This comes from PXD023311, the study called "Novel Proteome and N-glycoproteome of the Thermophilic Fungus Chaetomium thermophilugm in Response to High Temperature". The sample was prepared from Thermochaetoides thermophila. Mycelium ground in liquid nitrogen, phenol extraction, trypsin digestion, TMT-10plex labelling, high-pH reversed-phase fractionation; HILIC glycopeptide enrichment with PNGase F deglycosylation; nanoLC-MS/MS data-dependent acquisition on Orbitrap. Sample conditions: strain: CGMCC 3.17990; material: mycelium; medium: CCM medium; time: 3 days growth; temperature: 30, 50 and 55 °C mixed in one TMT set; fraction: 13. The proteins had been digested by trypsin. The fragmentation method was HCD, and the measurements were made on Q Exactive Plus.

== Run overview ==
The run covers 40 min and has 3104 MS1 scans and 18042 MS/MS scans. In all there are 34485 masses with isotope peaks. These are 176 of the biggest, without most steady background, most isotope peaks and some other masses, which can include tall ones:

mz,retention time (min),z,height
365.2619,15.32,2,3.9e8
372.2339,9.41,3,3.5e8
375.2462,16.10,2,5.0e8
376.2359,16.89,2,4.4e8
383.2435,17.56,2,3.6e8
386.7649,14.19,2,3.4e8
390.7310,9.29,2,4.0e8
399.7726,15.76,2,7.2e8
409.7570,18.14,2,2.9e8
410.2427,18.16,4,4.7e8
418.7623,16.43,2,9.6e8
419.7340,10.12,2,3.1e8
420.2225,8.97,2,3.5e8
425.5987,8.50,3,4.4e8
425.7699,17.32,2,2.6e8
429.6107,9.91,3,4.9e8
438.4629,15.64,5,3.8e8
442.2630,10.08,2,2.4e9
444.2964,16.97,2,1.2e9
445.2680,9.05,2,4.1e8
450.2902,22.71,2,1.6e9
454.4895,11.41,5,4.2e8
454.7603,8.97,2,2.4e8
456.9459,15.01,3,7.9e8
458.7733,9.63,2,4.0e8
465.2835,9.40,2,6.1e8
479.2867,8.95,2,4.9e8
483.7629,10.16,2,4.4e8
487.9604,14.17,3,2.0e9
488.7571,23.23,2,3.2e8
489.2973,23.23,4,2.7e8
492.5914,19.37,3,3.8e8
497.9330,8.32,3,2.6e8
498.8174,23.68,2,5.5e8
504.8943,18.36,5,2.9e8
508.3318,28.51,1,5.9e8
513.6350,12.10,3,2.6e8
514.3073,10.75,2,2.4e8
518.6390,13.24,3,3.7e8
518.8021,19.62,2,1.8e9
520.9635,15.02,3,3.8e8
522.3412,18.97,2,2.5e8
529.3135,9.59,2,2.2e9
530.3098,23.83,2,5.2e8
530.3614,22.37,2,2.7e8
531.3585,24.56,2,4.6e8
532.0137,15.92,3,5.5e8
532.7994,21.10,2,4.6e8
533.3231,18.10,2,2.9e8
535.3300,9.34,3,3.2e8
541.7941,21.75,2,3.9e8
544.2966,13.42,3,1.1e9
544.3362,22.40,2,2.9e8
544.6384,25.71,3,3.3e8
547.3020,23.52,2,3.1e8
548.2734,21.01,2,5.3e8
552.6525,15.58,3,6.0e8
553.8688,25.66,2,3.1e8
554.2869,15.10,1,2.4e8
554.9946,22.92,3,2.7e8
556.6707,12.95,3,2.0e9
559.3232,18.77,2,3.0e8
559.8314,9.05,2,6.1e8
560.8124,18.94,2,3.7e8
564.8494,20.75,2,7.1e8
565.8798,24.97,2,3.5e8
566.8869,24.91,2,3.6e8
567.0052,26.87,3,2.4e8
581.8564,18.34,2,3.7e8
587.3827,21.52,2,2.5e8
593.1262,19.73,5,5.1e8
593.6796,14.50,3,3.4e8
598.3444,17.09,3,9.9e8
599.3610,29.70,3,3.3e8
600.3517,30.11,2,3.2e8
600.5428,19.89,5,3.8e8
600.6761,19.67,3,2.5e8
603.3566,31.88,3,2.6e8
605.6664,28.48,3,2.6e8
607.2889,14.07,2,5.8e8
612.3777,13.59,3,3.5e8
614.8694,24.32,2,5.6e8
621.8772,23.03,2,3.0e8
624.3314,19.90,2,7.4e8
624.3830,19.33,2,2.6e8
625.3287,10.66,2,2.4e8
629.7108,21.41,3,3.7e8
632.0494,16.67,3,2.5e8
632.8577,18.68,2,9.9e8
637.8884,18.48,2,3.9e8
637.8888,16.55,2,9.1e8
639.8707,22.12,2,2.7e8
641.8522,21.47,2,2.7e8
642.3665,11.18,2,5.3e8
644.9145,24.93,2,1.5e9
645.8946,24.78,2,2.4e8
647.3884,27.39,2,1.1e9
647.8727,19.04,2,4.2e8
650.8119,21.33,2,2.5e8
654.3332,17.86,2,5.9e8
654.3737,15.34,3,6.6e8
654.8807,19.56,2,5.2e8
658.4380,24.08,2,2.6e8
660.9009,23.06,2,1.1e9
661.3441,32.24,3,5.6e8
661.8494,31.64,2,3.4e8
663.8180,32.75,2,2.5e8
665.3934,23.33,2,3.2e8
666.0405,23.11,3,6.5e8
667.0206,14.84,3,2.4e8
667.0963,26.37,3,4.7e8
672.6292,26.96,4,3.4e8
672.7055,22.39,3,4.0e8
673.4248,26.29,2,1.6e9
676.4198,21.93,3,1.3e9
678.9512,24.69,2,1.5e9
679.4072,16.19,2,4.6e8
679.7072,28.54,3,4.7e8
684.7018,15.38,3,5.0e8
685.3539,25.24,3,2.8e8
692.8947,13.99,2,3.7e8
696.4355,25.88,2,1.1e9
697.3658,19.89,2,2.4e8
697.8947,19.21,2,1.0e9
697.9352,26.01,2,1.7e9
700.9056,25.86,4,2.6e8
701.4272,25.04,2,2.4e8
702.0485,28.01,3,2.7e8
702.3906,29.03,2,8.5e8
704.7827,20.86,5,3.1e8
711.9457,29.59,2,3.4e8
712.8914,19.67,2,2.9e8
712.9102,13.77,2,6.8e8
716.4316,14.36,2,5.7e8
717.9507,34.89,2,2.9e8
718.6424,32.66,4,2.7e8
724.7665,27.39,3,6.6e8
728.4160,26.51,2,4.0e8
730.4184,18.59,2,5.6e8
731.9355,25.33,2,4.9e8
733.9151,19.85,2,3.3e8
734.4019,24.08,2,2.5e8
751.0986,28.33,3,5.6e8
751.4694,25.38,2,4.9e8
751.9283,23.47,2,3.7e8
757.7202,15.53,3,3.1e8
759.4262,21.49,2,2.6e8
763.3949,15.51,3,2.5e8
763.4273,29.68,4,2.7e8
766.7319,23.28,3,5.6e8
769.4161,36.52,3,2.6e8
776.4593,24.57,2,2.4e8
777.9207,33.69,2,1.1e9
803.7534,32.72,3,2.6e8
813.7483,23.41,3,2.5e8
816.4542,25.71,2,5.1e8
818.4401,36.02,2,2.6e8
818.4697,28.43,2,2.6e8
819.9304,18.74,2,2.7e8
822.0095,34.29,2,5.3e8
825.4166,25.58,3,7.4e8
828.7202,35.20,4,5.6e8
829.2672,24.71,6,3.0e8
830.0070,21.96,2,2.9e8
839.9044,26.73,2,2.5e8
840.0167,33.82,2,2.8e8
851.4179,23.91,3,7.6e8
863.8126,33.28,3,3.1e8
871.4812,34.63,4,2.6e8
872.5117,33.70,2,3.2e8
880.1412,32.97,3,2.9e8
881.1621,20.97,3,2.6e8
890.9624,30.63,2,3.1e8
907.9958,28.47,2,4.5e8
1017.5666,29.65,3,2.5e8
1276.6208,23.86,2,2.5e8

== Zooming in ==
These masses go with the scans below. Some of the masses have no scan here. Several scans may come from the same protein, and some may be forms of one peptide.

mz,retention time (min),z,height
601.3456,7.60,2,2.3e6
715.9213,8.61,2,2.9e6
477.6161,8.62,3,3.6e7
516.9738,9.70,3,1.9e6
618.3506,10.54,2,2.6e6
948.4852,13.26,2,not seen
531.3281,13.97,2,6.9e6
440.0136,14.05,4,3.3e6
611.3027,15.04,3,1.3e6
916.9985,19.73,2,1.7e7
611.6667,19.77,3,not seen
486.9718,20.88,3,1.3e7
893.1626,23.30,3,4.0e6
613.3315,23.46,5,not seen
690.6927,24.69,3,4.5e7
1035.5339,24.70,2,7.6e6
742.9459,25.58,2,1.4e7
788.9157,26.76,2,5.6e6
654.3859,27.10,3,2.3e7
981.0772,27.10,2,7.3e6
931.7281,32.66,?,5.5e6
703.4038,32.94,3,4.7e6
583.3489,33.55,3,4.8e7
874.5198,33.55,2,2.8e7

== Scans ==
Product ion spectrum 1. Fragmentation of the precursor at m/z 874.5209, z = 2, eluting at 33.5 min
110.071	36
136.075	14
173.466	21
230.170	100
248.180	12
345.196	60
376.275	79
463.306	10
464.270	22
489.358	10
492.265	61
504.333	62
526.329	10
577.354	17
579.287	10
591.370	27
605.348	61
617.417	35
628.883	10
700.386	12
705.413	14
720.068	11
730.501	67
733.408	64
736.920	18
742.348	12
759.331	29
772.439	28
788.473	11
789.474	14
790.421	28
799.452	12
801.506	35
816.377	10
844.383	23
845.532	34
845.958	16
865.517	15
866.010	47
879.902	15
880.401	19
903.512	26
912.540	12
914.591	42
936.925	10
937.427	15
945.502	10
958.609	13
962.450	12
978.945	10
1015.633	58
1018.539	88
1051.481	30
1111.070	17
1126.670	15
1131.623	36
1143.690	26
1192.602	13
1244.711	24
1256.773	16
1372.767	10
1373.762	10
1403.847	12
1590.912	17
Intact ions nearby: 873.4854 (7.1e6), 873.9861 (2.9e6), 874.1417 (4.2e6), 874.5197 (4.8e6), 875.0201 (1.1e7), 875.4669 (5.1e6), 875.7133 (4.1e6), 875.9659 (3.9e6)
Peak annotations: 376.275 [y1 +K(tmt)], 504.333 [y2 +Q], 617.417 [y3 +I], 730.501 [y4 +L], 845.532 [y5 +D], 958.609 [y6 +L], 1015.633 [y7 +G], 1143.690 [y8 +Q], 1256.773 [y9 +L], 1403.847 [y10 +F], 345.196 [b1 +(tmt)-D], 492.265 [b2 +F], 605.348 [b3 +L], 733.408 [b4 +Q], 790.421 [b5 +G], 903.512 [b6 +L], 1018.539 [b7 +D], 1131.623 [b8 +L], 1244.711 [b9 +I], 1372.767 [b10 +Q], 1126.670 [y8-NH3], 464.270 [a2], 577.354 [a3], 705.413 [a4], 865.517 [p-H2O^2], 866.010 [p-NH3^2], 230.170 [tag ion], 1373.762 [b10 M+1]
Top candidate: (tmt)-DFLQGLDLIQK(tmt)
Confidence in the match: 99%
Close rivals: none close
Source protein: Chitin synthase-like protein (CTHT_0049020, G0SB61, Chaetomium thermophilum)

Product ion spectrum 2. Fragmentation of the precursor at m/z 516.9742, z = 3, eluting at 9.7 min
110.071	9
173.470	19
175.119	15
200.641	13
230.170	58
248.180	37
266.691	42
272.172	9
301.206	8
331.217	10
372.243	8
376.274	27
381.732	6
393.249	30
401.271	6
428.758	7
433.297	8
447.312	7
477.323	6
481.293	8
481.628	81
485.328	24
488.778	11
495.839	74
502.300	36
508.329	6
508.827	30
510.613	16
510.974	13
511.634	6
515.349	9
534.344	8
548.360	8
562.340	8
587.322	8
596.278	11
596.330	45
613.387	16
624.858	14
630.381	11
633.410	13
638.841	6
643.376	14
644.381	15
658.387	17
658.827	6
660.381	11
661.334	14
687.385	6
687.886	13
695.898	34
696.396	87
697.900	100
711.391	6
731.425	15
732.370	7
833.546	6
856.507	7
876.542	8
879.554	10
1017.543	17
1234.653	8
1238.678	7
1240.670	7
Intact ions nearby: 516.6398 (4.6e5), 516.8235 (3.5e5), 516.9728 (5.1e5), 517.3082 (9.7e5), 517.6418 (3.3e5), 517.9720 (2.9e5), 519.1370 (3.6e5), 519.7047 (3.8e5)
Peak annotations: 376.274 [y1 +K(tmt)], 266.691 [y2^2 +R], 624.858 [y9^2], 301.206 [b1 +(tmt)-A], 372.243 [b2 +A], 485.328 [b3 +L], 613.387 [b4 +Q], 1017.543 [b8], 587.322 [b9^2 +R], 515.349 [y2-NH3], 630.381 [y3-NH3], 731.425 [y4-NH3], 510.974 [p-H2O^3], 230.170 [tag ion]
Top candidate: (tmt)-AALQSTTDRK(tmt)
Confidence in the match: 99%
Close rivals: none close
Source protein: U3 snoRNP protein (CTHT_0020090, G0S387, Chaetomium thermophilum)

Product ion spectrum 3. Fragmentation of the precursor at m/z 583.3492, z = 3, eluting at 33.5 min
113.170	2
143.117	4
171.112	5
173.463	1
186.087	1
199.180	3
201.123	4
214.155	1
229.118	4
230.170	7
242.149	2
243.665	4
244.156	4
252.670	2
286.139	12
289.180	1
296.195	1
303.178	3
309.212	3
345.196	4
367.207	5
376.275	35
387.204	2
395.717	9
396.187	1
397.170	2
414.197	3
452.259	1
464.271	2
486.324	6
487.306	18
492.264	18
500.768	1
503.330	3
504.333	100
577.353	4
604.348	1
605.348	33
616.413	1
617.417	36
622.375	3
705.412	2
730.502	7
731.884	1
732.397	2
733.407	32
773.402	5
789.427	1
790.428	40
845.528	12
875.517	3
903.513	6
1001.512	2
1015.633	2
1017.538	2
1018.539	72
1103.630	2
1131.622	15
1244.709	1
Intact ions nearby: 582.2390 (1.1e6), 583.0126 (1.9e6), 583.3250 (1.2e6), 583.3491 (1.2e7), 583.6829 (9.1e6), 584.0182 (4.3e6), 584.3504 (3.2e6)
Same neutral mass as scan 1, in a different charge state and at about the same time. Shared peaks include scan 1's b8, b9, y1, y2, y3, y4, y5 and y7.
Peak annotations: 376.275 [y1 +K(tmt)], 504.333 [y2 +Q], 252.670 [y2^2], 617.417 [y3 +I], 309.212 [y3^2], 730.502 [y4 +L], 845.528 [y5 +D], 1015.633 [y7 +GL], 345.196 [b1 +(tmt)-D], 492.264 [b2 +F], 605.348 [b3 +L], 733.407 [b4 +Q], 790.428 [b5 +G], 903.513 [b6 +L], 1018.539 [b7 +D], 1131.622 [b8 +L], 1244.709 [b9 +I], 486.324 [y2-H2O], 487.306 [y2-NH3], 244.156 [y2-NH3^2], 773.402 [b5-NH3], 1001.512 [b7-NH3], 464.271 [a2], 705.412 [a4], 875.517 [a6], 1103.630 [a8], 143.117 [internal GL-CO], 171.112 [internal GL], 186.087 [internal QG], 201.123 [internal LD-CO], 214.155 [internal LQ-CO], 229.118 [internal LD], 242.149 [internal LQ], 286.139 [internal GLD], 414.197 [internal QGLD], 230.170 [tag ion]
Top candidate: (tmt)-DFLQGLDLIQK(tmt)
Confidence in the match: 99%
Close rivals: none close
Source protein: Chitin synthase-like protein (CTHT_0049020, G0SB61, Chaetomium thermophilum)

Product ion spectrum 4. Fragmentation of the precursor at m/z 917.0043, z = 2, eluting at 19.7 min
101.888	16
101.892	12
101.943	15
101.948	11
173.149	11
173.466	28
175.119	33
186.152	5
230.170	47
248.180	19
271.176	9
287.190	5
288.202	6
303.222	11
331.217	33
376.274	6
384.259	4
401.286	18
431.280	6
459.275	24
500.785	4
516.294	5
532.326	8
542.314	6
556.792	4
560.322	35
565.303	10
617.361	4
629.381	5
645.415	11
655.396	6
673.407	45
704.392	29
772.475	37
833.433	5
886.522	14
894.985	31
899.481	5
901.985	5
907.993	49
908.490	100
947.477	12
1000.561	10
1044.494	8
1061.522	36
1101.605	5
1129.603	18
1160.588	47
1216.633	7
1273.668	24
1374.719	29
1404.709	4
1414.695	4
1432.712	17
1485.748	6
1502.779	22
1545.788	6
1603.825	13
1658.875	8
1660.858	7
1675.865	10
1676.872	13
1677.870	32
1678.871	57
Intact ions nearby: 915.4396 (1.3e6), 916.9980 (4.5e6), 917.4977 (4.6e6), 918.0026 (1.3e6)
Peak annotations: 175.119 [y1 +R], 288.202 [y2 +L], 401.286 [y3 +I], 617.361 [y5 +SE], 704.392 [y6 +S], 833.433 [y7 +E], 947.477 [y8 +N], 1061.522 [y9 +N], 1160.588 [y10 +V], 1273.668 [y11 +I], 1374.719 [y12 +T], 1502.779 [y13 +Q], 331.217 [b1 +(tmt)-T], 459.275 [b2 +Q], 560.322 [b3 +T], 673.407 [b4 +I], 772.475 [b5 +V], 886.522 [b6 +N], 1000.561 [b7 +N], 1129.603 [b8 +E], 1216.633 [b9 +S], 1432.712 [b11 +SE], 1545.788 [b12 +I], 1658.875 [b13 +L], 271.176 [y2-NH3], 384.259 [y3-NH3], 1044.494 [y9-NH3], 1485.748 [y13-NH3], 542.314 [b3-H2O], 655.396 [b4-H2O], 1414.695 [b11-H2O], 303.222 [a1], 431.280 [a2], 532.326 [a3], 645.415 [a4], 1101.605 [a8], 1404.709 [a11], 907.993 [p-H2O^2], 908.490 [p-NH3^2], 230.170 [tag ion]
Top candidate: (tmt)-TQTIVNNESSEILR
Confidence in the match: 90%
Close rivals: none close
Source protein: GST C-terminal domain-containing protein (CTHT_0030670, G0S446, Chaetomium thermophilum)

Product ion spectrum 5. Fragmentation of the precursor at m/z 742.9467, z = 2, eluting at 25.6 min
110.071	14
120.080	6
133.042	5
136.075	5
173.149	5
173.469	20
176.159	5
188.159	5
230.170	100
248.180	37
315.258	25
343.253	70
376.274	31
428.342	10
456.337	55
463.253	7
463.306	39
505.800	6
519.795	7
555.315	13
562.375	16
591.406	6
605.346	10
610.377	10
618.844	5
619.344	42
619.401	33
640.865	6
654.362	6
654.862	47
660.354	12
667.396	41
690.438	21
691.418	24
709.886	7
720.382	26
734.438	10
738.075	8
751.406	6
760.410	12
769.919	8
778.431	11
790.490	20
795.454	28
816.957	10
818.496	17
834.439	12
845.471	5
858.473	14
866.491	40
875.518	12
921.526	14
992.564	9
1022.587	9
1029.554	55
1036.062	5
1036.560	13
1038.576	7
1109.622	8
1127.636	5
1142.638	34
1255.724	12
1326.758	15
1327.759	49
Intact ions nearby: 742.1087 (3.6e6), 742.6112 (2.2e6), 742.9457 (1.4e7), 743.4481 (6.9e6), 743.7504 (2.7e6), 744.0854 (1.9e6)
Peak annotations: 376.274 [y1 +K(tmt)], 463.306 [y2 +S], 610.377 [y3 +F], 667.396 [y4 +G], 795.454 [y5 +Q], 866.491 [y6 +A], 1029.554 [y7 +Y], 1142.638 [y8 +I], 343.253 [b1 +(tmt)-L], 456.337 [b2 +I], 619.401 [b3 +Y], 690.438 [b4 +A], 818.496 [b5 +Q], 875.518 [b6 +G], 1022.587 [b7 +F], 1109.622 [b8 +S], 778.431 [y5-NH3], 315.258 [a1], 428.342 [a2], 591.406 [a3], 734.438 [p-NH3^2], 120.080 [F immonium], 136.075 [Y immonium], 230.170 [tag ion]
Top candidate: (tmt)-LIYAQGFSK(tmt)
Confidence in the match: 99%
Close rivals: none close
Source protein: Guanine nucleotide-binding protein alpha-like protein (CTHT_0062580, G0SE63, Chaetomium thermophilum)

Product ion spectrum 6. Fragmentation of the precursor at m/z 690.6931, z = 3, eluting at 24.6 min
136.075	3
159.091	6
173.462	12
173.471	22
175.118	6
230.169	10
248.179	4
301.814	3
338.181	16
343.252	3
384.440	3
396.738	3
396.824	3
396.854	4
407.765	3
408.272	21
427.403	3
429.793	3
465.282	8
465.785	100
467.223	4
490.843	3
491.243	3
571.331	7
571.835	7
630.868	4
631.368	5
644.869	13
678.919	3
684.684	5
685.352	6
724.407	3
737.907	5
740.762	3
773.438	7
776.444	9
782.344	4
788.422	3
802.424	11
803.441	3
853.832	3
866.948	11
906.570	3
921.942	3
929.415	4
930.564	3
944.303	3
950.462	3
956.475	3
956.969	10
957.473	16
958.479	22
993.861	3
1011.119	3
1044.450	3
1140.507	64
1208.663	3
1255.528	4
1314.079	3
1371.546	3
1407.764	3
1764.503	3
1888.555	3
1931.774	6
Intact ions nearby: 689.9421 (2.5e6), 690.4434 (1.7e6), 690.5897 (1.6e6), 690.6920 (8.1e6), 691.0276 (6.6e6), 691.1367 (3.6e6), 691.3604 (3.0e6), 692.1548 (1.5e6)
Peak annotations: 175.118 [y1 +R], 338.181 [y2 +Y], 467.223 [y3 +E], 782.344 [y5 +WE], 929.415 [y6 +F], 1140.507 [y8 +PN], 1255.528 [y9 +D], 343.252 [b1 +(tmt)-I], 408.272 [b3^2 +K(tmt)D], 930.564 [b4 +D], 465.785 [b4^2], 571.331 [b6^2 +PN], 644.869 [b7^2 +F], 737.907 [b8^2 +W], 802.424 [b9^2 +E], 866.948 [b10^2 +E], 684.684 [p-H2O^3], 136.075 [Y immonium], 159.091 [W immonium], 230.169 [tag ion], 571.835 [b6^2 M+1]
Top candidate: (tmt)-IK(tmt)DDPNFWEEYR
Confidence in the match: 99%
Close rivals: none close
Source protein: Tryptophan synthase (CTHT_0000630, G0RYU7, Chaetomium thermophilum)

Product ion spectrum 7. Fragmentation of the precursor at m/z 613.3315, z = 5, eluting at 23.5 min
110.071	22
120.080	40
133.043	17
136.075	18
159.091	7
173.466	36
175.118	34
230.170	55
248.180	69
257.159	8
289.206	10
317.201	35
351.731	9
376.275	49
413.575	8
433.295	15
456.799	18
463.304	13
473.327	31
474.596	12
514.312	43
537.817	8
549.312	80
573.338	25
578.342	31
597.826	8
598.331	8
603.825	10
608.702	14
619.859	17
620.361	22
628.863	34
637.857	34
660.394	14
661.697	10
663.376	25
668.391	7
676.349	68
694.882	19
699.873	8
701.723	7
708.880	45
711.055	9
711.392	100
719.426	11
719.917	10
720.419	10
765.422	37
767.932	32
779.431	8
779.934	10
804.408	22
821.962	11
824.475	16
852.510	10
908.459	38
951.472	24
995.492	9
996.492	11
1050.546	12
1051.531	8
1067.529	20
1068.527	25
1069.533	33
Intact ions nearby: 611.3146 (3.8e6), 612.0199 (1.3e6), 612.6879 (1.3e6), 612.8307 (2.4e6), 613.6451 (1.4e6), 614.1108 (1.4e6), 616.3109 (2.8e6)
Peak annotations: none
Top candidate: none found

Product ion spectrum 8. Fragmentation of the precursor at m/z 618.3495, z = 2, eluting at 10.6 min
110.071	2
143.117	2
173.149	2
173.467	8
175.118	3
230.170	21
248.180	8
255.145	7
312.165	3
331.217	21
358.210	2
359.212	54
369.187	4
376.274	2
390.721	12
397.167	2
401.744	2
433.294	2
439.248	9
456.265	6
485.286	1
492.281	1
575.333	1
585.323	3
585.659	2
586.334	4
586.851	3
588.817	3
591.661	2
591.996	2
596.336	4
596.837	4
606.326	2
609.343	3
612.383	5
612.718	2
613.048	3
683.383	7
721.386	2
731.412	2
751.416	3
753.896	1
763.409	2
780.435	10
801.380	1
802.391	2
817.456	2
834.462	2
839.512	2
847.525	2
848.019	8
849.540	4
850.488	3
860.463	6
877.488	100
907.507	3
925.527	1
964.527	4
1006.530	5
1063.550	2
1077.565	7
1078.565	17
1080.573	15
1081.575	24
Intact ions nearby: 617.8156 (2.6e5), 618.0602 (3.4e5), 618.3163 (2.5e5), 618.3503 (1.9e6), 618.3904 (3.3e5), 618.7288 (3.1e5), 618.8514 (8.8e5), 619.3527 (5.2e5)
Peak annotations: 175.118 [y1 +R], 485.286 [y5], 586.334 [y6 +T], 683.383 [y7 +P], 780.435 [y8 +P], 390.721 [y8^2], 877.488 [y9 +P], 439.248 [y9^2], 359.212 [b1 +(tmt)-E], 456.265 [b2 +P], 751.416 [b5 +PPT], 850.488 [b6 +V], 907.507 [b7 +G], 964.527 [b8 +G], 255.145 [y2-NH3], 312.165 [y3-NH3], 369.187 [y4-NH3], 763.409 [y8-NH3], 860.463 [y9-NH3], 331.217 [a1], 609.343 [p-H2O^2], 492.281 [internal PPPTV], 230.170 [tag ion]
Top candidate: (tmt)-EPPPTVGGPR
Confidence in the match: 99%
Close rivals: none close
Source protein: SANT domain-containing protein (CTHT_0015680, G0S219, Chaetomium thermophilum)

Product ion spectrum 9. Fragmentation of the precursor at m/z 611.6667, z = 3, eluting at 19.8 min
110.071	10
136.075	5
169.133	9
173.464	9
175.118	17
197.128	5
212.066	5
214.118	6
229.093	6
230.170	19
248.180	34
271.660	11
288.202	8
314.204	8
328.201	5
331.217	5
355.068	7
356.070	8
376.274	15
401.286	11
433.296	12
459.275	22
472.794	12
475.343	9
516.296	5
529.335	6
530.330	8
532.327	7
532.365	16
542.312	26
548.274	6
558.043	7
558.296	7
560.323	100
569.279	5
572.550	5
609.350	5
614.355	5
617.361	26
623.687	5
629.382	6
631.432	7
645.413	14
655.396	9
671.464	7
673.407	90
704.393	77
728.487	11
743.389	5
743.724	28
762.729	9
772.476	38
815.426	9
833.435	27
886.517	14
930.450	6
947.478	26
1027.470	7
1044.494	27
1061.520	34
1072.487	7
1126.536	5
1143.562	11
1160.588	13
Same neutral mass as scan 4, at another charge and at about the same time. The peaks in common include scan 4's y2, y3, y5, y6, y7, y8, y9 and y10.
Peak annotations: 175.118 [y1 +R], 288.202 [y2 +L], 401.286 [y3 +I], 530.330 [y4 +E], 617.361 [y5 +S], 704.393 [y6 +S], 833.435 [y7 +E], 947.478 [y8 +N], 1061.520 [y9 +N], 1160.588 [y10 +V], 331.217 [b1 +(tmt)-T], 459.275 [b2 +Q], 560.323 [b3 +T], 673.407 [b4 +I], 772.476 [b5 +V], 886.517 [b6 +N], 815.426 [y7-H2O], 930.450 [y8-NH3], 1044.494 [y9-NH3], 1143.562 [y10-NH3], 542.312 [b3-H2O], 655.396 [b4-H2O], 532.327 [a3], 645.413 [a4], 214.118 [internal VN], 229.093 [internal NN], 314.204 [internal TIV], 230.170 [tag ion]
Top candidate: (tmt)-TQTIVNNESSEILR
Confidence in the match: 99%
Close rivals: none close
Source protein: GST C-terminal domain-containing protein (CTHT_0030670, G0S446, Chaetomium thermophilum)

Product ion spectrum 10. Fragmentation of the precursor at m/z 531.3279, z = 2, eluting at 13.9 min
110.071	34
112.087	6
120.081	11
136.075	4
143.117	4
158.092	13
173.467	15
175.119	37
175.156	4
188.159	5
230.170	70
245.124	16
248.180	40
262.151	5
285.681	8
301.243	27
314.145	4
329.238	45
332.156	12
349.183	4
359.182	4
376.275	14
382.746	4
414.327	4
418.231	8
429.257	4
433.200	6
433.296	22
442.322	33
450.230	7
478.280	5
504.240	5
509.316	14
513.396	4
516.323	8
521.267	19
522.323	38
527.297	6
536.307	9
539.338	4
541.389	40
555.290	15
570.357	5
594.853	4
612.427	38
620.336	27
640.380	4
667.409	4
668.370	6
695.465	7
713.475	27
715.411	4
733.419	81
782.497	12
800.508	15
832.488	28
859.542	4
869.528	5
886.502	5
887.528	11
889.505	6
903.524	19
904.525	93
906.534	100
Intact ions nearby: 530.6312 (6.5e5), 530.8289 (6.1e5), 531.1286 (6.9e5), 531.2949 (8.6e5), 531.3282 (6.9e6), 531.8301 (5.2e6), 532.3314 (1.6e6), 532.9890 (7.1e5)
Peak annotations: 175.119 [y1 +R], 262.151 [y2 +S], 349.183 [y3 +S], 450.230 [y4 +T], 521.267 [y5 +A], 620.336 [y6 +V], 733.419 [y7 +L], 329.238 [b1 +(tmt)-V], 442.322 [b2 +L], 541.389 [b3 +V], 612.427 [b4 +A], 713.475 [b5 +T], 800.508 [b6 +S], 158.092 [y1-NH3], 245.124 [y2-NH3], 332.156 [y3-NH3], 433.200 [y4-NH3], 504.240 [y5-NH3], 715.411 [y7-H2O], 695.465 [b5-H2O], 782.497 [b6-H2O], 869.528 [b7-H2O], 301.243 [a1], 414.327 [a2], 513.396 [a3], 522.323 [p-H2O^2], 112.087 [R-NH3 immonium], 230.170 [tag ion]
Top candidate: (tmt)-VLVATSSR
Confidence in the match: 99%
Close rivals: none close
Source protein: Putative vacuolar protein sorting-associated protein (CTHT_0023300, G0S4R9, Chaetomium thermophilum)

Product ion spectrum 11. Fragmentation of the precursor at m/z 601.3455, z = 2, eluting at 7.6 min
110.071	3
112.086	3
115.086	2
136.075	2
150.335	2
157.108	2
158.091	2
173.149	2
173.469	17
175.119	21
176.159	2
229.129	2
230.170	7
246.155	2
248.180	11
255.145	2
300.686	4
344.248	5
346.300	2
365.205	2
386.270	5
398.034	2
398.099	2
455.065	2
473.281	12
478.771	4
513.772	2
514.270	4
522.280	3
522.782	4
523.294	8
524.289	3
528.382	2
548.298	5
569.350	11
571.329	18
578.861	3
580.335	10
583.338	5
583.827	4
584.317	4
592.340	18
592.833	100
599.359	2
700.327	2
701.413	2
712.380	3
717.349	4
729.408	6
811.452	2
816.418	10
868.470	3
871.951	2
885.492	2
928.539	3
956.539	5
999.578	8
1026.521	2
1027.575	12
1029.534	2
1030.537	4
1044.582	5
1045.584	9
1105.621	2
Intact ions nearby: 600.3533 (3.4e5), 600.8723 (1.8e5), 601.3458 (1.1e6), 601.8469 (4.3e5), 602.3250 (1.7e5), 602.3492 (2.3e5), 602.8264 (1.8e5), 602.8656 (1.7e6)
Peak annotations: 175.119 [y1 +R], 246.155 [y2 +A], 473.281 [y5 +VGA], 717.349 [y7 +DE], 816.418 [y8 +V], 386.270 [b1 +(tmt)-R], 729.408 [b4 +VDE], 365.205 [b4^2], 885.492 [b6 +VG], 956.539 [b7 +A], 478.771 [b7^2], 1027.575 [b8 +A], 157.108 [y1-H2O], 158.091 [y1-NH3], 229.129 [y2-NH3], 584.317 [y6-H2O], 700.327 [y7-NH3], 583.338 [b3-NH3], 712.380 [b4-NH3], 811.452 [b5-NH3], 868.470 [b6-NH3], 701.413 [a4], 928.539 [a7], 999.578 [a8], 592.340 [p-H2O^2], 592.833 [p-NH3^2], 112.086 [R-NH3 immonium], 230.170 [tag ion]
Top candidate: (tmt)-RVDEVGAAR
Confidence in the match: 80%
Close rivals: none close
Source protein: Guanine nucleotide-binding protein alpha-like protein (CTHT_0062580, G0SE63, Chaetomium thermophilum), if the peptide is right

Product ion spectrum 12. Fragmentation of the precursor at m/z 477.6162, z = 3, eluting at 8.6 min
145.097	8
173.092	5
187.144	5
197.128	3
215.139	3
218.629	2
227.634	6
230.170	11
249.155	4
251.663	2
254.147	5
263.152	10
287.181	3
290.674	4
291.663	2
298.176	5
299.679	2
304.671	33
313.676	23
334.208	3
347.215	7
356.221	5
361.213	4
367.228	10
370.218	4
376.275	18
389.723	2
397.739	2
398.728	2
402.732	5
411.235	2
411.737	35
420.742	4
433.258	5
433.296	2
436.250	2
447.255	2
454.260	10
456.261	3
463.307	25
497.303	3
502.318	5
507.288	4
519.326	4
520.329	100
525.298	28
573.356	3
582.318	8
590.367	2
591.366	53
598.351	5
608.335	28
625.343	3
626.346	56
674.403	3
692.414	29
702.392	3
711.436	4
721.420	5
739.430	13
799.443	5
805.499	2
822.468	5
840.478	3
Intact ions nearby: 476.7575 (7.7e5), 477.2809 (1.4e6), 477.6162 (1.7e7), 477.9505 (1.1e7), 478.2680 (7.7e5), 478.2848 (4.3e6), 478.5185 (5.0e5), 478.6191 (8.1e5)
Peak annotations: 376.275 [y1 +K(tmt)], 463.307 [y2 +S], 520.329 [y3 +G], 591.366 [y4 +A], 692.414 [y5 +T], 805.499 [y6 +L], 367.228 [b1 +(tmt)-H], 454.260 [b2 +S], 227.634 [b2^2], 525.298 [b3 +A], 263.152 [b3^2], 626.346 [b4 +T], 313.676 [b4^2], 739.430 [b5 +L], 370.218 [b5^2], 840.478 [b6 +T], 420.742 [b6^2], 456.261 [b7^2 +A], 502.318 [y3-H2O], 251.663 [y3-H2O^2], 573.356 [y4-H2O], 287.181 [y4-H2O^2], 674.403 [y5-H2O], 436.250 [b2-H2O], 218.629 [b2-H2O^2], 507.288 [b3-H2O], 254.147 [b3-H2O^2], 608.335 [b4-H2O], 304.671 [b4-H2O^2], 721.420 [b5-H2O], 361.213 [b5-H2O^2], 822.468 [b6-H2O], 411.737 [b6-H2O^2], 447.255 [b7-H2O^2], 497.303 [a3], 598.351 [a4], 711.436 [a5], 145.097 [internal AT-CO], 173.092 [internal AT], 187.144 [internal TL-CO], 197.128 [internal TL-H2O], 215.139 [internal TL], 230.170 [tag ion]
Top candidate: (tmt)-HSATLTAGSK(tmt)
Confidence in the match: 99%
Close rivals: none close
Source protein: Tryptophan synthase (CTHT_0000630, G0RYU7, Chaetomium thermophilum)

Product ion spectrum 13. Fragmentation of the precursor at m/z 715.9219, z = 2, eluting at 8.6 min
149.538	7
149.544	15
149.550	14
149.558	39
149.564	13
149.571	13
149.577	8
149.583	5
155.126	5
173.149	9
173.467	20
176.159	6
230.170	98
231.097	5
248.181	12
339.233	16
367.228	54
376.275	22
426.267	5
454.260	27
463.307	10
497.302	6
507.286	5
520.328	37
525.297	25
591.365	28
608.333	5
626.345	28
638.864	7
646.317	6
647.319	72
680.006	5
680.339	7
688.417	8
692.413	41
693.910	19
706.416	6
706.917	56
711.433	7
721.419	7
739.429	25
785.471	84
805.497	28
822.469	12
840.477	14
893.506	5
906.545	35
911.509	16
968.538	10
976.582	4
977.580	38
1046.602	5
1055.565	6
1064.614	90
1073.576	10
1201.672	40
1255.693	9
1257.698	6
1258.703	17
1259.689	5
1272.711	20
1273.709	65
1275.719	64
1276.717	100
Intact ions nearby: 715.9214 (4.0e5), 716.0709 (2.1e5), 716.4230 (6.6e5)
Same neutral mass as scan 12, at another charge and at about the same time. Shared peaks include that scan's b5, b6, y1, y2, y3, y4, y5 and y6.
Peak annotations: 376.275 [y1 +K(tmt)], 463.307 [y2 +S], 520.328 [y3 +G], 591.365 [y4 +A], 692.413 [y5 +T], 805.497 [y6 +L], 906.545 [y7 +T], 977.580 [y8 +A], 1064.614 [y9 +S], 367.228 [b1 +(tmt)-H], 454.260 [b2 +S], 525.297 [b3 +A], 626.345 [b4 +T], 739.429 [b5 +L], 840.477 [b6 +T], 911.509 [b7 +A], 968.538 [b8 +G], 1055.565 [b9 +S], 1046.602 [y9-H2O], 507.286 [b3-H2O], 608.333 [b4-H2O], 721.419 [b5-H2O], 822.469 [b6-H2O], 893.506 [b7-H2O], 339.233 [a1], 426.267 [a2], 497.302 [a3], 711.433 [a5], 706.917 [p-H2O^2], 230.170 [tag ion]
Top candidate: (tmt)-HSATLTAGSK(tmt)
Confidence in the match: 99%
Close rivals: none close
Source protein: Tryptophan synthase (CTHT_0000630, G0RYU7, Chaetomium thermophilum)

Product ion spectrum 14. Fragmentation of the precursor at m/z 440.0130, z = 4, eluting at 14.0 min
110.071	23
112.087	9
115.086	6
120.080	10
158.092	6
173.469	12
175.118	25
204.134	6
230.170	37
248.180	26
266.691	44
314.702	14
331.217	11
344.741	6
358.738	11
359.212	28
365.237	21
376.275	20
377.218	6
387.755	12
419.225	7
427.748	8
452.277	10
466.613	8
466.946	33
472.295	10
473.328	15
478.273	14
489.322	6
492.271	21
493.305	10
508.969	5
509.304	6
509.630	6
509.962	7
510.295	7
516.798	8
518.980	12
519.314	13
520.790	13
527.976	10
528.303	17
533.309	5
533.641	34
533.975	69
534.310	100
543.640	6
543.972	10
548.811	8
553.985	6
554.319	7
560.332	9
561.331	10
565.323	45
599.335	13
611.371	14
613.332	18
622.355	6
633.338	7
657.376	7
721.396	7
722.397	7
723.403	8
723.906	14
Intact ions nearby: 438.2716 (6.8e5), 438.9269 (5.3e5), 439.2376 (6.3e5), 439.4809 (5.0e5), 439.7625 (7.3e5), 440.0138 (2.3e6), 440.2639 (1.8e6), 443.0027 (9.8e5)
Peak annotations: 175.118 [y1 +R], 266.691 [y2^2 +K(tmt)], 331.217 [y3^2 +E], 387.755 [y4^2 +L], 452.277 [y5^2 +E], 516.798 [y6^2 +E], 565.323 [y7^2 +P], 377.218 [y7^3], 466.946 [y9^3 +LR], 359.212 [b1 +(tmt)-E], 472.295 [b2 +L], 314.702 [b3^2 +R], 427.748 [b5^2 +PE], 492.271 [b6^2 +E], 548.811 [b7^2 +L], 613.332 [b8^2 +E], 158.092 [y1-NH3], 611.371 [b3-NH3], 112.087 [R-NH3 immonium], 230.170 [tag ion]
Top candidate: (tmt)-ELRPEELEK(tmt)R
Confidence in the match: 99%
Close rivals: none close
Source protein: mRNA-capping enzyme subunit beta (CTHT_0018180, G0S2R4, Chaetomium thermophilum)

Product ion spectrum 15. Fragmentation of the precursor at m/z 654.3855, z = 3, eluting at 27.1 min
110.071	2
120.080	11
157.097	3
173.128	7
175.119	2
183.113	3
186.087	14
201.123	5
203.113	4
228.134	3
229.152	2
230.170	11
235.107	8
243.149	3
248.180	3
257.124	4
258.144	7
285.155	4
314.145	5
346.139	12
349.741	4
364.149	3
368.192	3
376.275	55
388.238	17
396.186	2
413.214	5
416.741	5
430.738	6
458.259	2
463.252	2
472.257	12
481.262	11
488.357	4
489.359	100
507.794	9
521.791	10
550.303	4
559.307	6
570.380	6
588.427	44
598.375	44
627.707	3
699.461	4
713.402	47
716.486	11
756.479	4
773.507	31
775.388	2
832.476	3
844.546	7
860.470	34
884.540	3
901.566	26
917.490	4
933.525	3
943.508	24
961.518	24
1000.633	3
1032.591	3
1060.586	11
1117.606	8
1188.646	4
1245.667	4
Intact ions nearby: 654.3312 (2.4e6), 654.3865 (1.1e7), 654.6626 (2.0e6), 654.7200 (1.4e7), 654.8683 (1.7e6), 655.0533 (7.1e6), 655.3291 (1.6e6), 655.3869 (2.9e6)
Peak annotations: 376.275 [y1 +K(tmt)], 489.359 [y2 +I], 588.427 [y3 +V], 716.486 [y4 +Q], 773.507 [y5 +G], 844.546 [y6 +A], 901.566 [y7 +G], 1000.633 [y8 +V], 388.238 [b2 +(tmt)-GT], 598.375 [b4 +PL], 713.402 [b5 +N(deam)], 860.470 [b6 +F], 961.518 [b7 +T], 1060.586 [b8 +V], 1117.606 [b9 +G], 1188.646 [b10 +A], 1245.667 [b11 +G], 699.461 [y4-NH3], 756.479 [y5-NH3], 884.540 [y7-NH3], 943.508 [b7-H2O], 570.380 [a4], 832.476 [a6], 933.525 [a7], 1032.591 [a8], 157.097 [internal VG], 173.128 [internal TV-CO], 183.113 [internal TV-H2O], 186.087 [internal GQ], 201.123 [internal TV], 228.134 [internal QV], 257.124 [internal AGQ], 258.144 [internal TVG], 285.155 [internal GQV], 314.145 [internal GAGQ], 346.139 [internal N(deam)FT-H2O], 364.149 [internal N(deam)FT], 120.080 [F immonium], 230.170 [tag ion]
Top candidate: (tmt)-GTPLN(deam)FTVGAGQVIK(tmt)
Confidence in the match: 99%
Close rivals: none close
Source protein: peptidylprolyl isomerase (CTHT_0068320, G0SH14, Chaetomium thermophilum)

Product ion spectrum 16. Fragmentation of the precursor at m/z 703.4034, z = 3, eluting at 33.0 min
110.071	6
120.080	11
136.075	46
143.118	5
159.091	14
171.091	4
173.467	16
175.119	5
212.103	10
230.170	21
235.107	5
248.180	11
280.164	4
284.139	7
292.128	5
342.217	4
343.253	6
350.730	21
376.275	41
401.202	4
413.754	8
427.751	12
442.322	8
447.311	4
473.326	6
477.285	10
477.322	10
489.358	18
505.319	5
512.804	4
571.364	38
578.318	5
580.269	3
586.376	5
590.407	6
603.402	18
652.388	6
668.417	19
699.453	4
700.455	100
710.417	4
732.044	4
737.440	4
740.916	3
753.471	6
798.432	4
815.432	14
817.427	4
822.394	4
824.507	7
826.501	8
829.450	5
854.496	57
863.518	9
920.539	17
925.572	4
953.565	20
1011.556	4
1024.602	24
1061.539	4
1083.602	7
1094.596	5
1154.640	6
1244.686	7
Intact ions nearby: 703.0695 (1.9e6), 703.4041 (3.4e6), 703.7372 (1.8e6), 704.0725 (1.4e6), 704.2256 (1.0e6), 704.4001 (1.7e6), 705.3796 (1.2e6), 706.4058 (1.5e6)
Peak annotations: 376.275 [y1 +K(tmt)], 489.358 [y2 +L], 603.402 [y3 +N], 700.455 [y4 +P], 350.730 [y4^2], 863.518 [y5 +Y], 920.539 [y6 +G], 1083.602 [y7 +Y], 1154.640 [y8 +A], 343.253 [b1 +(tmt)-I], 442.322 [b2 +V], 571.364 [b3 +E], 668.417 [b4 +P], 854.496 [b5 +W], 953.565 [b6 +V], 1024.602 [b7 +A], 1244.686 [b9 +YG], 586.376 [y3-NH3], 342.217 [y4-NH3^2], 826.501 [a5], 925.572 [a6], 212.103 [internal PN], 235.107 [internal AY], 284.139 [internal PW], 292.128 [internal AYG], 136.075 [Y immonium], 159.091 [W immonium], 230.170 [tag ion]
Top candidate: (tmt)-IVEPWVAYGYPNLK(tmt) with an M+1 precursor
Confidence in the match: 99%
Close rivals: none close
Source protein: 60S ribosomal protein l7-like protein (CTHT_0071220, G0SFL0, Chaetomium thermophilum)

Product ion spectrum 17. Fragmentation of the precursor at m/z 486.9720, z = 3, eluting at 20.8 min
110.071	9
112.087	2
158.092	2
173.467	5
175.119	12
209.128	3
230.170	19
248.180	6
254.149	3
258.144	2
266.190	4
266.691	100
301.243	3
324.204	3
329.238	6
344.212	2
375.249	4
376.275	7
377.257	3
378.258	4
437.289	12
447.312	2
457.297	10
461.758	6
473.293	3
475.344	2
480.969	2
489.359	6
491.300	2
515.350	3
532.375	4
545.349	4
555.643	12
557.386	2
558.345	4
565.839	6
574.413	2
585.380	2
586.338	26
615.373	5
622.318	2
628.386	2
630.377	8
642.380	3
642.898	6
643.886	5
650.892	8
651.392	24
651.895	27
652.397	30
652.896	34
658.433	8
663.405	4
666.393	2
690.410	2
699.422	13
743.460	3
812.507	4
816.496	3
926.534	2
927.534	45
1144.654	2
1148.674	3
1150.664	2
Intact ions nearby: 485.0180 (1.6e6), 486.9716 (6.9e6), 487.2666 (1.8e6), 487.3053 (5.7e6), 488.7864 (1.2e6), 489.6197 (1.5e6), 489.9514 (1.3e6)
Peak annotations: 175.119 [y1 +R], 532.375 [y2 +K(tmt)], 266.691 [y2^2], 324.204 [y3^2 +D], 565.839 [y8^2], 329.238 [b1 +(tmt)-V], 628.386 [b4 +DIA], 699.422 [b5 +A], 812.507 [b6 +L], 927.534 [b7 +D], 642.898 [b8^2 +K(tmt)], 158.092 [y1-NH3], 515.350 [y2-NH3], 630.377 [y3-NH3], 743.460 [y4-NH3], 301.243 [a1], 480.969 [p-H2O^3], 473.293 [internal DK(tmt)], 112.087 [R-NH3 immonium], 230.170 [tag ion]
Top candidate: (tmt)-VDIAALDK(tmt)R
Confidence in the match: 99%
Close rivals: none close
Source protein: Putative vacuolar protein sorting-associated protein (CTHT_0023300, G0S4R9, Chaetomium thermophilum)

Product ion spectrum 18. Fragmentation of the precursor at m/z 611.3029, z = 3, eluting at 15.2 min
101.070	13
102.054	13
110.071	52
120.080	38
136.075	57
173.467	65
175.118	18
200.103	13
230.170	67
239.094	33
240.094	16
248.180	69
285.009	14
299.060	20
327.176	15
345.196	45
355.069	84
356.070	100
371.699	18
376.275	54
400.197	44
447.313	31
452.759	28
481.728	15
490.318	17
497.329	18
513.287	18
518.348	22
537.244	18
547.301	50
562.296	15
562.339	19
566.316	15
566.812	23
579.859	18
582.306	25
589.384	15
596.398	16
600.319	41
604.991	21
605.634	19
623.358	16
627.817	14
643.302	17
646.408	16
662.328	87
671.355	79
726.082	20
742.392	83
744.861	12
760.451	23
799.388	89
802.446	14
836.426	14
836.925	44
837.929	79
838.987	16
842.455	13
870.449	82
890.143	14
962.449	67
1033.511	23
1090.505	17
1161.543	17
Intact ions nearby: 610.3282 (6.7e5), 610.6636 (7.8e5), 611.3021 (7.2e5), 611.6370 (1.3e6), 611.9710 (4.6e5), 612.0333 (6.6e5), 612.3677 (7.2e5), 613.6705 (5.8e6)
Peak annotations: 175.118 [y1 +R], 547.301 [y4 +LQM], 662.328 [y5 +D], 799.388 [y6 +H], 400.197 [y6^2], 962.449 [y7 +Y], 481.728 [y7^2], 1090.505 [y8 +Q], 1161.543 [y9 +A], 345.196 [b1 +(tmt)-D], 513.287 [b3 +PA], 600.319 [b4 +S], 671.355 [b5 +A], 742.392 [b6 +A], 870.449 [b7 +Q], 1033.511 [b8 +Y], 643.302 [b10^2 +HD], 537.244 [y8-NH3^2], 582.306 [b4-H2O], 842.455 [a7], 200.103 [internal AQ], 101.070 [Q immonium], 110.071 [H immonium], 136.075 [Y immonium], 230.170 [tag ion]
Top candidate: (tmt)-DPASAAQYHDLQMR
Confidence in the match: 99%
Close rivals: none close
Source protein: SANT domain-containing protein (CTHT_0015680, G0S219, Chaetomium thermophilum)

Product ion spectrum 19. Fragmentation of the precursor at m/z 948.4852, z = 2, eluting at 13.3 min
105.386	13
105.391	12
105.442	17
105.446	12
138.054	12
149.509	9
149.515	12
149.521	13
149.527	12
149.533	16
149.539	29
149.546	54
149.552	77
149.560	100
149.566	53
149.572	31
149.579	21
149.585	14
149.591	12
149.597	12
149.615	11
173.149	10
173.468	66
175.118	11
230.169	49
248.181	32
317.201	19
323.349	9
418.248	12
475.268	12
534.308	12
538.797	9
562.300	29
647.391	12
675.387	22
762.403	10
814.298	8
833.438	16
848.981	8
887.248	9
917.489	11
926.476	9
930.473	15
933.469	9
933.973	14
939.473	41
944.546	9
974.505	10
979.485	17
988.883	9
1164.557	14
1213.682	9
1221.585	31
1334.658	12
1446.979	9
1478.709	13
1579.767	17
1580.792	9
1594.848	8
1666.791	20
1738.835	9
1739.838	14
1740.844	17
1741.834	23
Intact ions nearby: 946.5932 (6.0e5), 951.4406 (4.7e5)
Peak annotations: 175.118 [y1 +R], 979.485 [y11], 1164.557 [y14 +GGA], 1221.585 [y15 +G], 1334.658 [y16 +I], 1478.709 [y18 +GS], 1579.767 [y19 +T], 317.201 [b1 +(tmt)-S], 418.248 [b2 +T], 475.268 [b3 +G], 562.300 [b4 +S], 675.387 [b5 +I], 917.489 [b9], 974.505 [b10 +G], 534.308 [a4], 647.391 [a5], 939.473 [p-H2O^2], 230.169 [tag ion]
Top candidate: (tmt)-STGSIGGGAGSSLSSAAGSR
Confidence in the match: 90%
Close rivals: none close
Source protein: SANT domain-containing protein (CTHT_0015680, G0S219, Chaetomium thermophilum)

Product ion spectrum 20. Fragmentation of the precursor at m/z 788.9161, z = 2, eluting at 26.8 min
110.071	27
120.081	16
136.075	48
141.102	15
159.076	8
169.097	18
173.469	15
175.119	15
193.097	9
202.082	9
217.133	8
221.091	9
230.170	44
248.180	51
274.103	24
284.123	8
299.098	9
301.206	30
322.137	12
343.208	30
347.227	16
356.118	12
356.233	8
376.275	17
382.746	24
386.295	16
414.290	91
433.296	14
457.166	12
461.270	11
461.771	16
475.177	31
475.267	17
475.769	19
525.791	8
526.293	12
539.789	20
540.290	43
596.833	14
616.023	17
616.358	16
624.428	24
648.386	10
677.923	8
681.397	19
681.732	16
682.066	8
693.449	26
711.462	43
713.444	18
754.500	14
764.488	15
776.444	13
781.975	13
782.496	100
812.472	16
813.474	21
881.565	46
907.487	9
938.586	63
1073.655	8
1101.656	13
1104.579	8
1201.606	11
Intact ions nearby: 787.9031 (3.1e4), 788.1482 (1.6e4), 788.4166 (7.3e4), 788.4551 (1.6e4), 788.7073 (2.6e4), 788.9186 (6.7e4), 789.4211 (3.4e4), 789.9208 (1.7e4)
Peak annotations: none
Top candidate: no reliable match

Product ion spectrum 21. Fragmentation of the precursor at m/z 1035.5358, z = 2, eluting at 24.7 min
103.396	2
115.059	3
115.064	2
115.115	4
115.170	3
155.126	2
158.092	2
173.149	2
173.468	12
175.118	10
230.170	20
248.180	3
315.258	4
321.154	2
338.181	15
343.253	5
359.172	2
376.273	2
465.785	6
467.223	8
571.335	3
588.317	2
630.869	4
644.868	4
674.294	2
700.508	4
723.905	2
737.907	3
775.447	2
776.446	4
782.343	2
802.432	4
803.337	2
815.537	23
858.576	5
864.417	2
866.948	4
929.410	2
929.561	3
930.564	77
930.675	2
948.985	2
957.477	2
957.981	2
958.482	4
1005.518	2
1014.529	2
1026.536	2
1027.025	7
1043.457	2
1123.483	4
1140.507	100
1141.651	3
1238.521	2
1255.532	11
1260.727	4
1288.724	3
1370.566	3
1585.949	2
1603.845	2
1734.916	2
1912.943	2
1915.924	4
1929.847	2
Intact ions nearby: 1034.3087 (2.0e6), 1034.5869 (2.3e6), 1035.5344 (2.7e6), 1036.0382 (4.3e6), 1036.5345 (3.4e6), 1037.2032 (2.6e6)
Same neutral mass as scan 6, in a different charge state and at about the same time. The peaks in common include scan 6's b10^2, y1, y2, y3, y5, y6, y8 and y9.
Peak annotations: 175.118 [y1 +R], 338.181 [y2 +Y], 467.223 [y3 +E], 782.343 [y5 +WE], 929.410 [y6 +F], 1043.457 [y7 +N], 1140.507 [y8 +P], 1255.532 [y9 +D], 1370.566 [y10 +D], 864.417 [y11^2 +K(tmt)], 343.253 [b1 +(tmt)-I], 700.508 [b2 +K(tmt)], 815.537 [b3 +D], 930.564 [b4 +D], 1141.651 [b6 +PN], 571.335 [b6^2], 1288.724 [b7 +F], 644.868 [b7^2], 737.907 [b8^2 +W], 1603.845 [b9 +E], 802.432 [b9^2], 866.948 [b10^2 +E], 158.092 [y1-NH3], 321.154 [y2-NH3], 1123.483 [y8-NH3], 1238.521 [y9-NH3], 315.258 [a1], 1260.727 [a7], 1026.536 [p-H2O^2], 1027.025 [p-NH3^2], 359.172 [internal PNF], 588.317 [internal K(tmt)DD], 674.294 [internal PNFWE], 803.337 [internal PNFWEE], 230.170 [tag ion]
Top candidate: (tmt)-IK(tmt)DDPNFWEEYR
Confidence in the match: 99%
Close rivals: none close
Source protein: Tryptophan synthase (CTHT_0000630, G0RYU7, Chaetomium thermophilum)

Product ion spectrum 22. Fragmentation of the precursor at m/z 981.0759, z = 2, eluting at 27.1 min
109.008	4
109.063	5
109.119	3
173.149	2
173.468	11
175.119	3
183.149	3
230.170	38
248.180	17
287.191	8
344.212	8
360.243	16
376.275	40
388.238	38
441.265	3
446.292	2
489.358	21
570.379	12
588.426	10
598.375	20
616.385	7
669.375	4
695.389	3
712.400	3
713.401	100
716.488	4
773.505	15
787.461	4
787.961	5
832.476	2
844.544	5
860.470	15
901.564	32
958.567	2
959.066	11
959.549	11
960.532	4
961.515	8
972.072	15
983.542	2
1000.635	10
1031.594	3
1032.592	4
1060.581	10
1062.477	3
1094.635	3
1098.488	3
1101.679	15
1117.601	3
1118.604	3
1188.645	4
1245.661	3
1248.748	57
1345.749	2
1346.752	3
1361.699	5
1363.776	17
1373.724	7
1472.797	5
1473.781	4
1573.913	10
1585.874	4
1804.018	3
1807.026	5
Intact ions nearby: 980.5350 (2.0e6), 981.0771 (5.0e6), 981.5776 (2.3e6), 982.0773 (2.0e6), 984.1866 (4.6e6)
The same neutral mass as scan 15, at another charge and at about the same time. Recurring here: that scan's y1, y2, y3, y4, y5, y6, y7 and y8.
Peak annotations: 376.275 [y1 +K(tmt)], 489.358 [y2 +I], 588.426 [y3 +V], 716.488 [y4 +Q], 773.505 [y5 +G], 844.544 [y6 +A], 901.564 [y7 +G], 1000.635 [y8 +V], 1101.679 [y9 +T], 1248.748 [y10 +F], 1363.776 [y11 +N(deam)], 1573.913 [y13 +PL], 787.461 [y13^2], 287.191 [b1 +(tmt)-G], 388.238 [b2 +T], 598.375 [b4 +PL], 713.401 [b5 +N(deam)], 860.470 [b6 +F], 961.515 [b7 +T], 1060.581 [b8 +V], 1117.601 [b9 +G], 1188.645 [b10 +A], 1245.661 [b11 +G], 1373.724 [b12 +Q], 1472.797 [b13 +V], 1585.874 [b14 +I], 1346.752 [y11-NH3], 695.389 [b5-H2O], 360.243 [a2], 570.379 [a4], 832.476 [a6], 1032.592 [a8], 972.072 [p-H2O^2], 230.170 [tag ion], 787.961 [y13^2 M+1], 1118.604 [b9 M+1]
Top candidate: (tmt)-GTPLN(deam)FTVGAGQVIK(tmt)
Confidence in the match: 99%
Close rivals: none close
Source protein: peptidylprolyl isomerase (CTHT_0068320, G0SH14, Chaetomium thermophilum)

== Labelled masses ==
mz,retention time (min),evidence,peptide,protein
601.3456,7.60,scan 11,(tmt)-RVDEVGAAR (uncertain),"Guanine nucleotide-binding protein alpha-like protein (G0SE63), if the peptide is right"
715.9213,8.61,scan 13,(tmt)-HSATLTAGSK(tmt),Tryptophan synthase (G0RYU7)
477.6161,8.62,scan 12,(tmt)-HSATLTAGSK(tmt),Tryptophan synthase (G0RYU7)
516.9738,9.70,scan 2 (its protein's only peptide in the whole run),(tmt)-AALQSTTDRK(tmt),U3 snoRNP protein (G0S387) (rests on one peptide)
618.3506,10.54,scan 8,(tmt)-EPPPTVGGPR,SANT domain-containing protein (G0S219)
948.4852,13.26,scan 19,(tmt)-STGSIGGGAGSSLSSAAGSR,SANT domain-containing protein (G0S219)
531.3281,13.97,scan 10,(tmt)-VLVATSSR,Putative vacuolar protein sorting-associated protein (G0S4R9)
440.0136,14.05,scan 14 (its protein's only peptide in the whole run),(tmt)-ELRPEELEK(tmt)R,mRNA-capping enzyme subunit beta (G0S2R4) (rests on one peptide)
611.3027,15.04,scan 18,(tmt)-DPASAAQYHDLQMR,SANT domain-containing protein (G0S219)
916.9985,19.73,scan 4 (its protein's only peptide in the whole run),(tmt)-TQTIVNNESSEILR,GST C-terminal domain-containing protein (G0S446) (rests on one peptide)
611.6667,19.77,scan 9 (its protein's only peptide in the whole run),(tmt)-TQTIVNNESSEILR,GST C-terminal domain-containing protein (G0S446) (rests on one peptide)
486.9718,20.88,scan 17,(tmt)-VDIAALDK(tmt)R,Putative vacuolar protein sorting-associated protein (G0S4R9)
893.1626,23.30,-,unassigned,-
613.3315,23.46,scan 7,unassigned,-
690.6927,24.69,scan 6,(tmt)-IK(tmt)DDPNFWEEYR,Tryptophan synthase (G0RYU7)
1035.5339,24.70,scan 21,(tmt)-IK(tmt)DDPNFWEEYR,Tryptophan synthase (G0RYU7)
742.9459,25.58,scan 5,(tmt)-LIYAQGFSK(tmt),Guanine nucleotide-binding protein alpha-like protein (G0SE63)
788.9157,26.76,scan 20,unassigned,-
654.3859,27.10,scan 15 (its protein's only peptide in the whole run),(tmt)-GTPLN(deam)FTVGAGQVIK(tmt),peptidylprolyl isomerase (G0SH14) (rests on one peptide)
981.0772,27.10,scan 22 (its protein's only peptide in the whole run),(tmt)-GTPLN(deam)FTVGAGQVIK(tmt),peptidylprolyl isomerase (G0SH14) (rests on one peptide)
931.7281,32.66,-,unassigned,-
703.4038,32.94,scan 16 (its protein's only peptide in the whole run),(tmt)-IVEPWVAYGYPNLK(tmt) with an M+1 precursor,60S ribosomal protein l7-like protein (G0SFL0) (rests on one peptide)
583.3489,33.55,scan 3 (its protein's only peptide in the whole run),(tmt)-DFLQGLDLIQK(tmt),Chitin synthase-like protein (G0SB61) (rests on one peptide)
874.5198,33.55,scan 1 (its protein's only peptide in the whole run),(tmt)-DFLQGLDLIQK(tmt),Chitin synthase-like protein (G0SB61) (rests on one peptide)

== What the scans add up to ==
- Scans 6, 12, 13 and 21: 2 peptides of Tryptophan synthase (CTHT_0000630, G0RYU7, Chaetomium thermophilum). These scans cover residues 336-347 and 568-577 of its 704 residues.
- Scans 8, 18 and 19: 3 peptides of SANT domain-containing protein (CTHT_0015680, G0S219, Chaetomium thermophilum). These scans cover residues 2236-2255, 2306-2315 and 2422-2435 of its 2507 residues.
- Scans 10 and 17: 2 peptides of Putative vacuolar protein sorting-associated protein (CTHT_0023300, G0S4R9, Chaetomium thermophilum). These scans cover residues 203-210 and 853-861 of its 968 residues.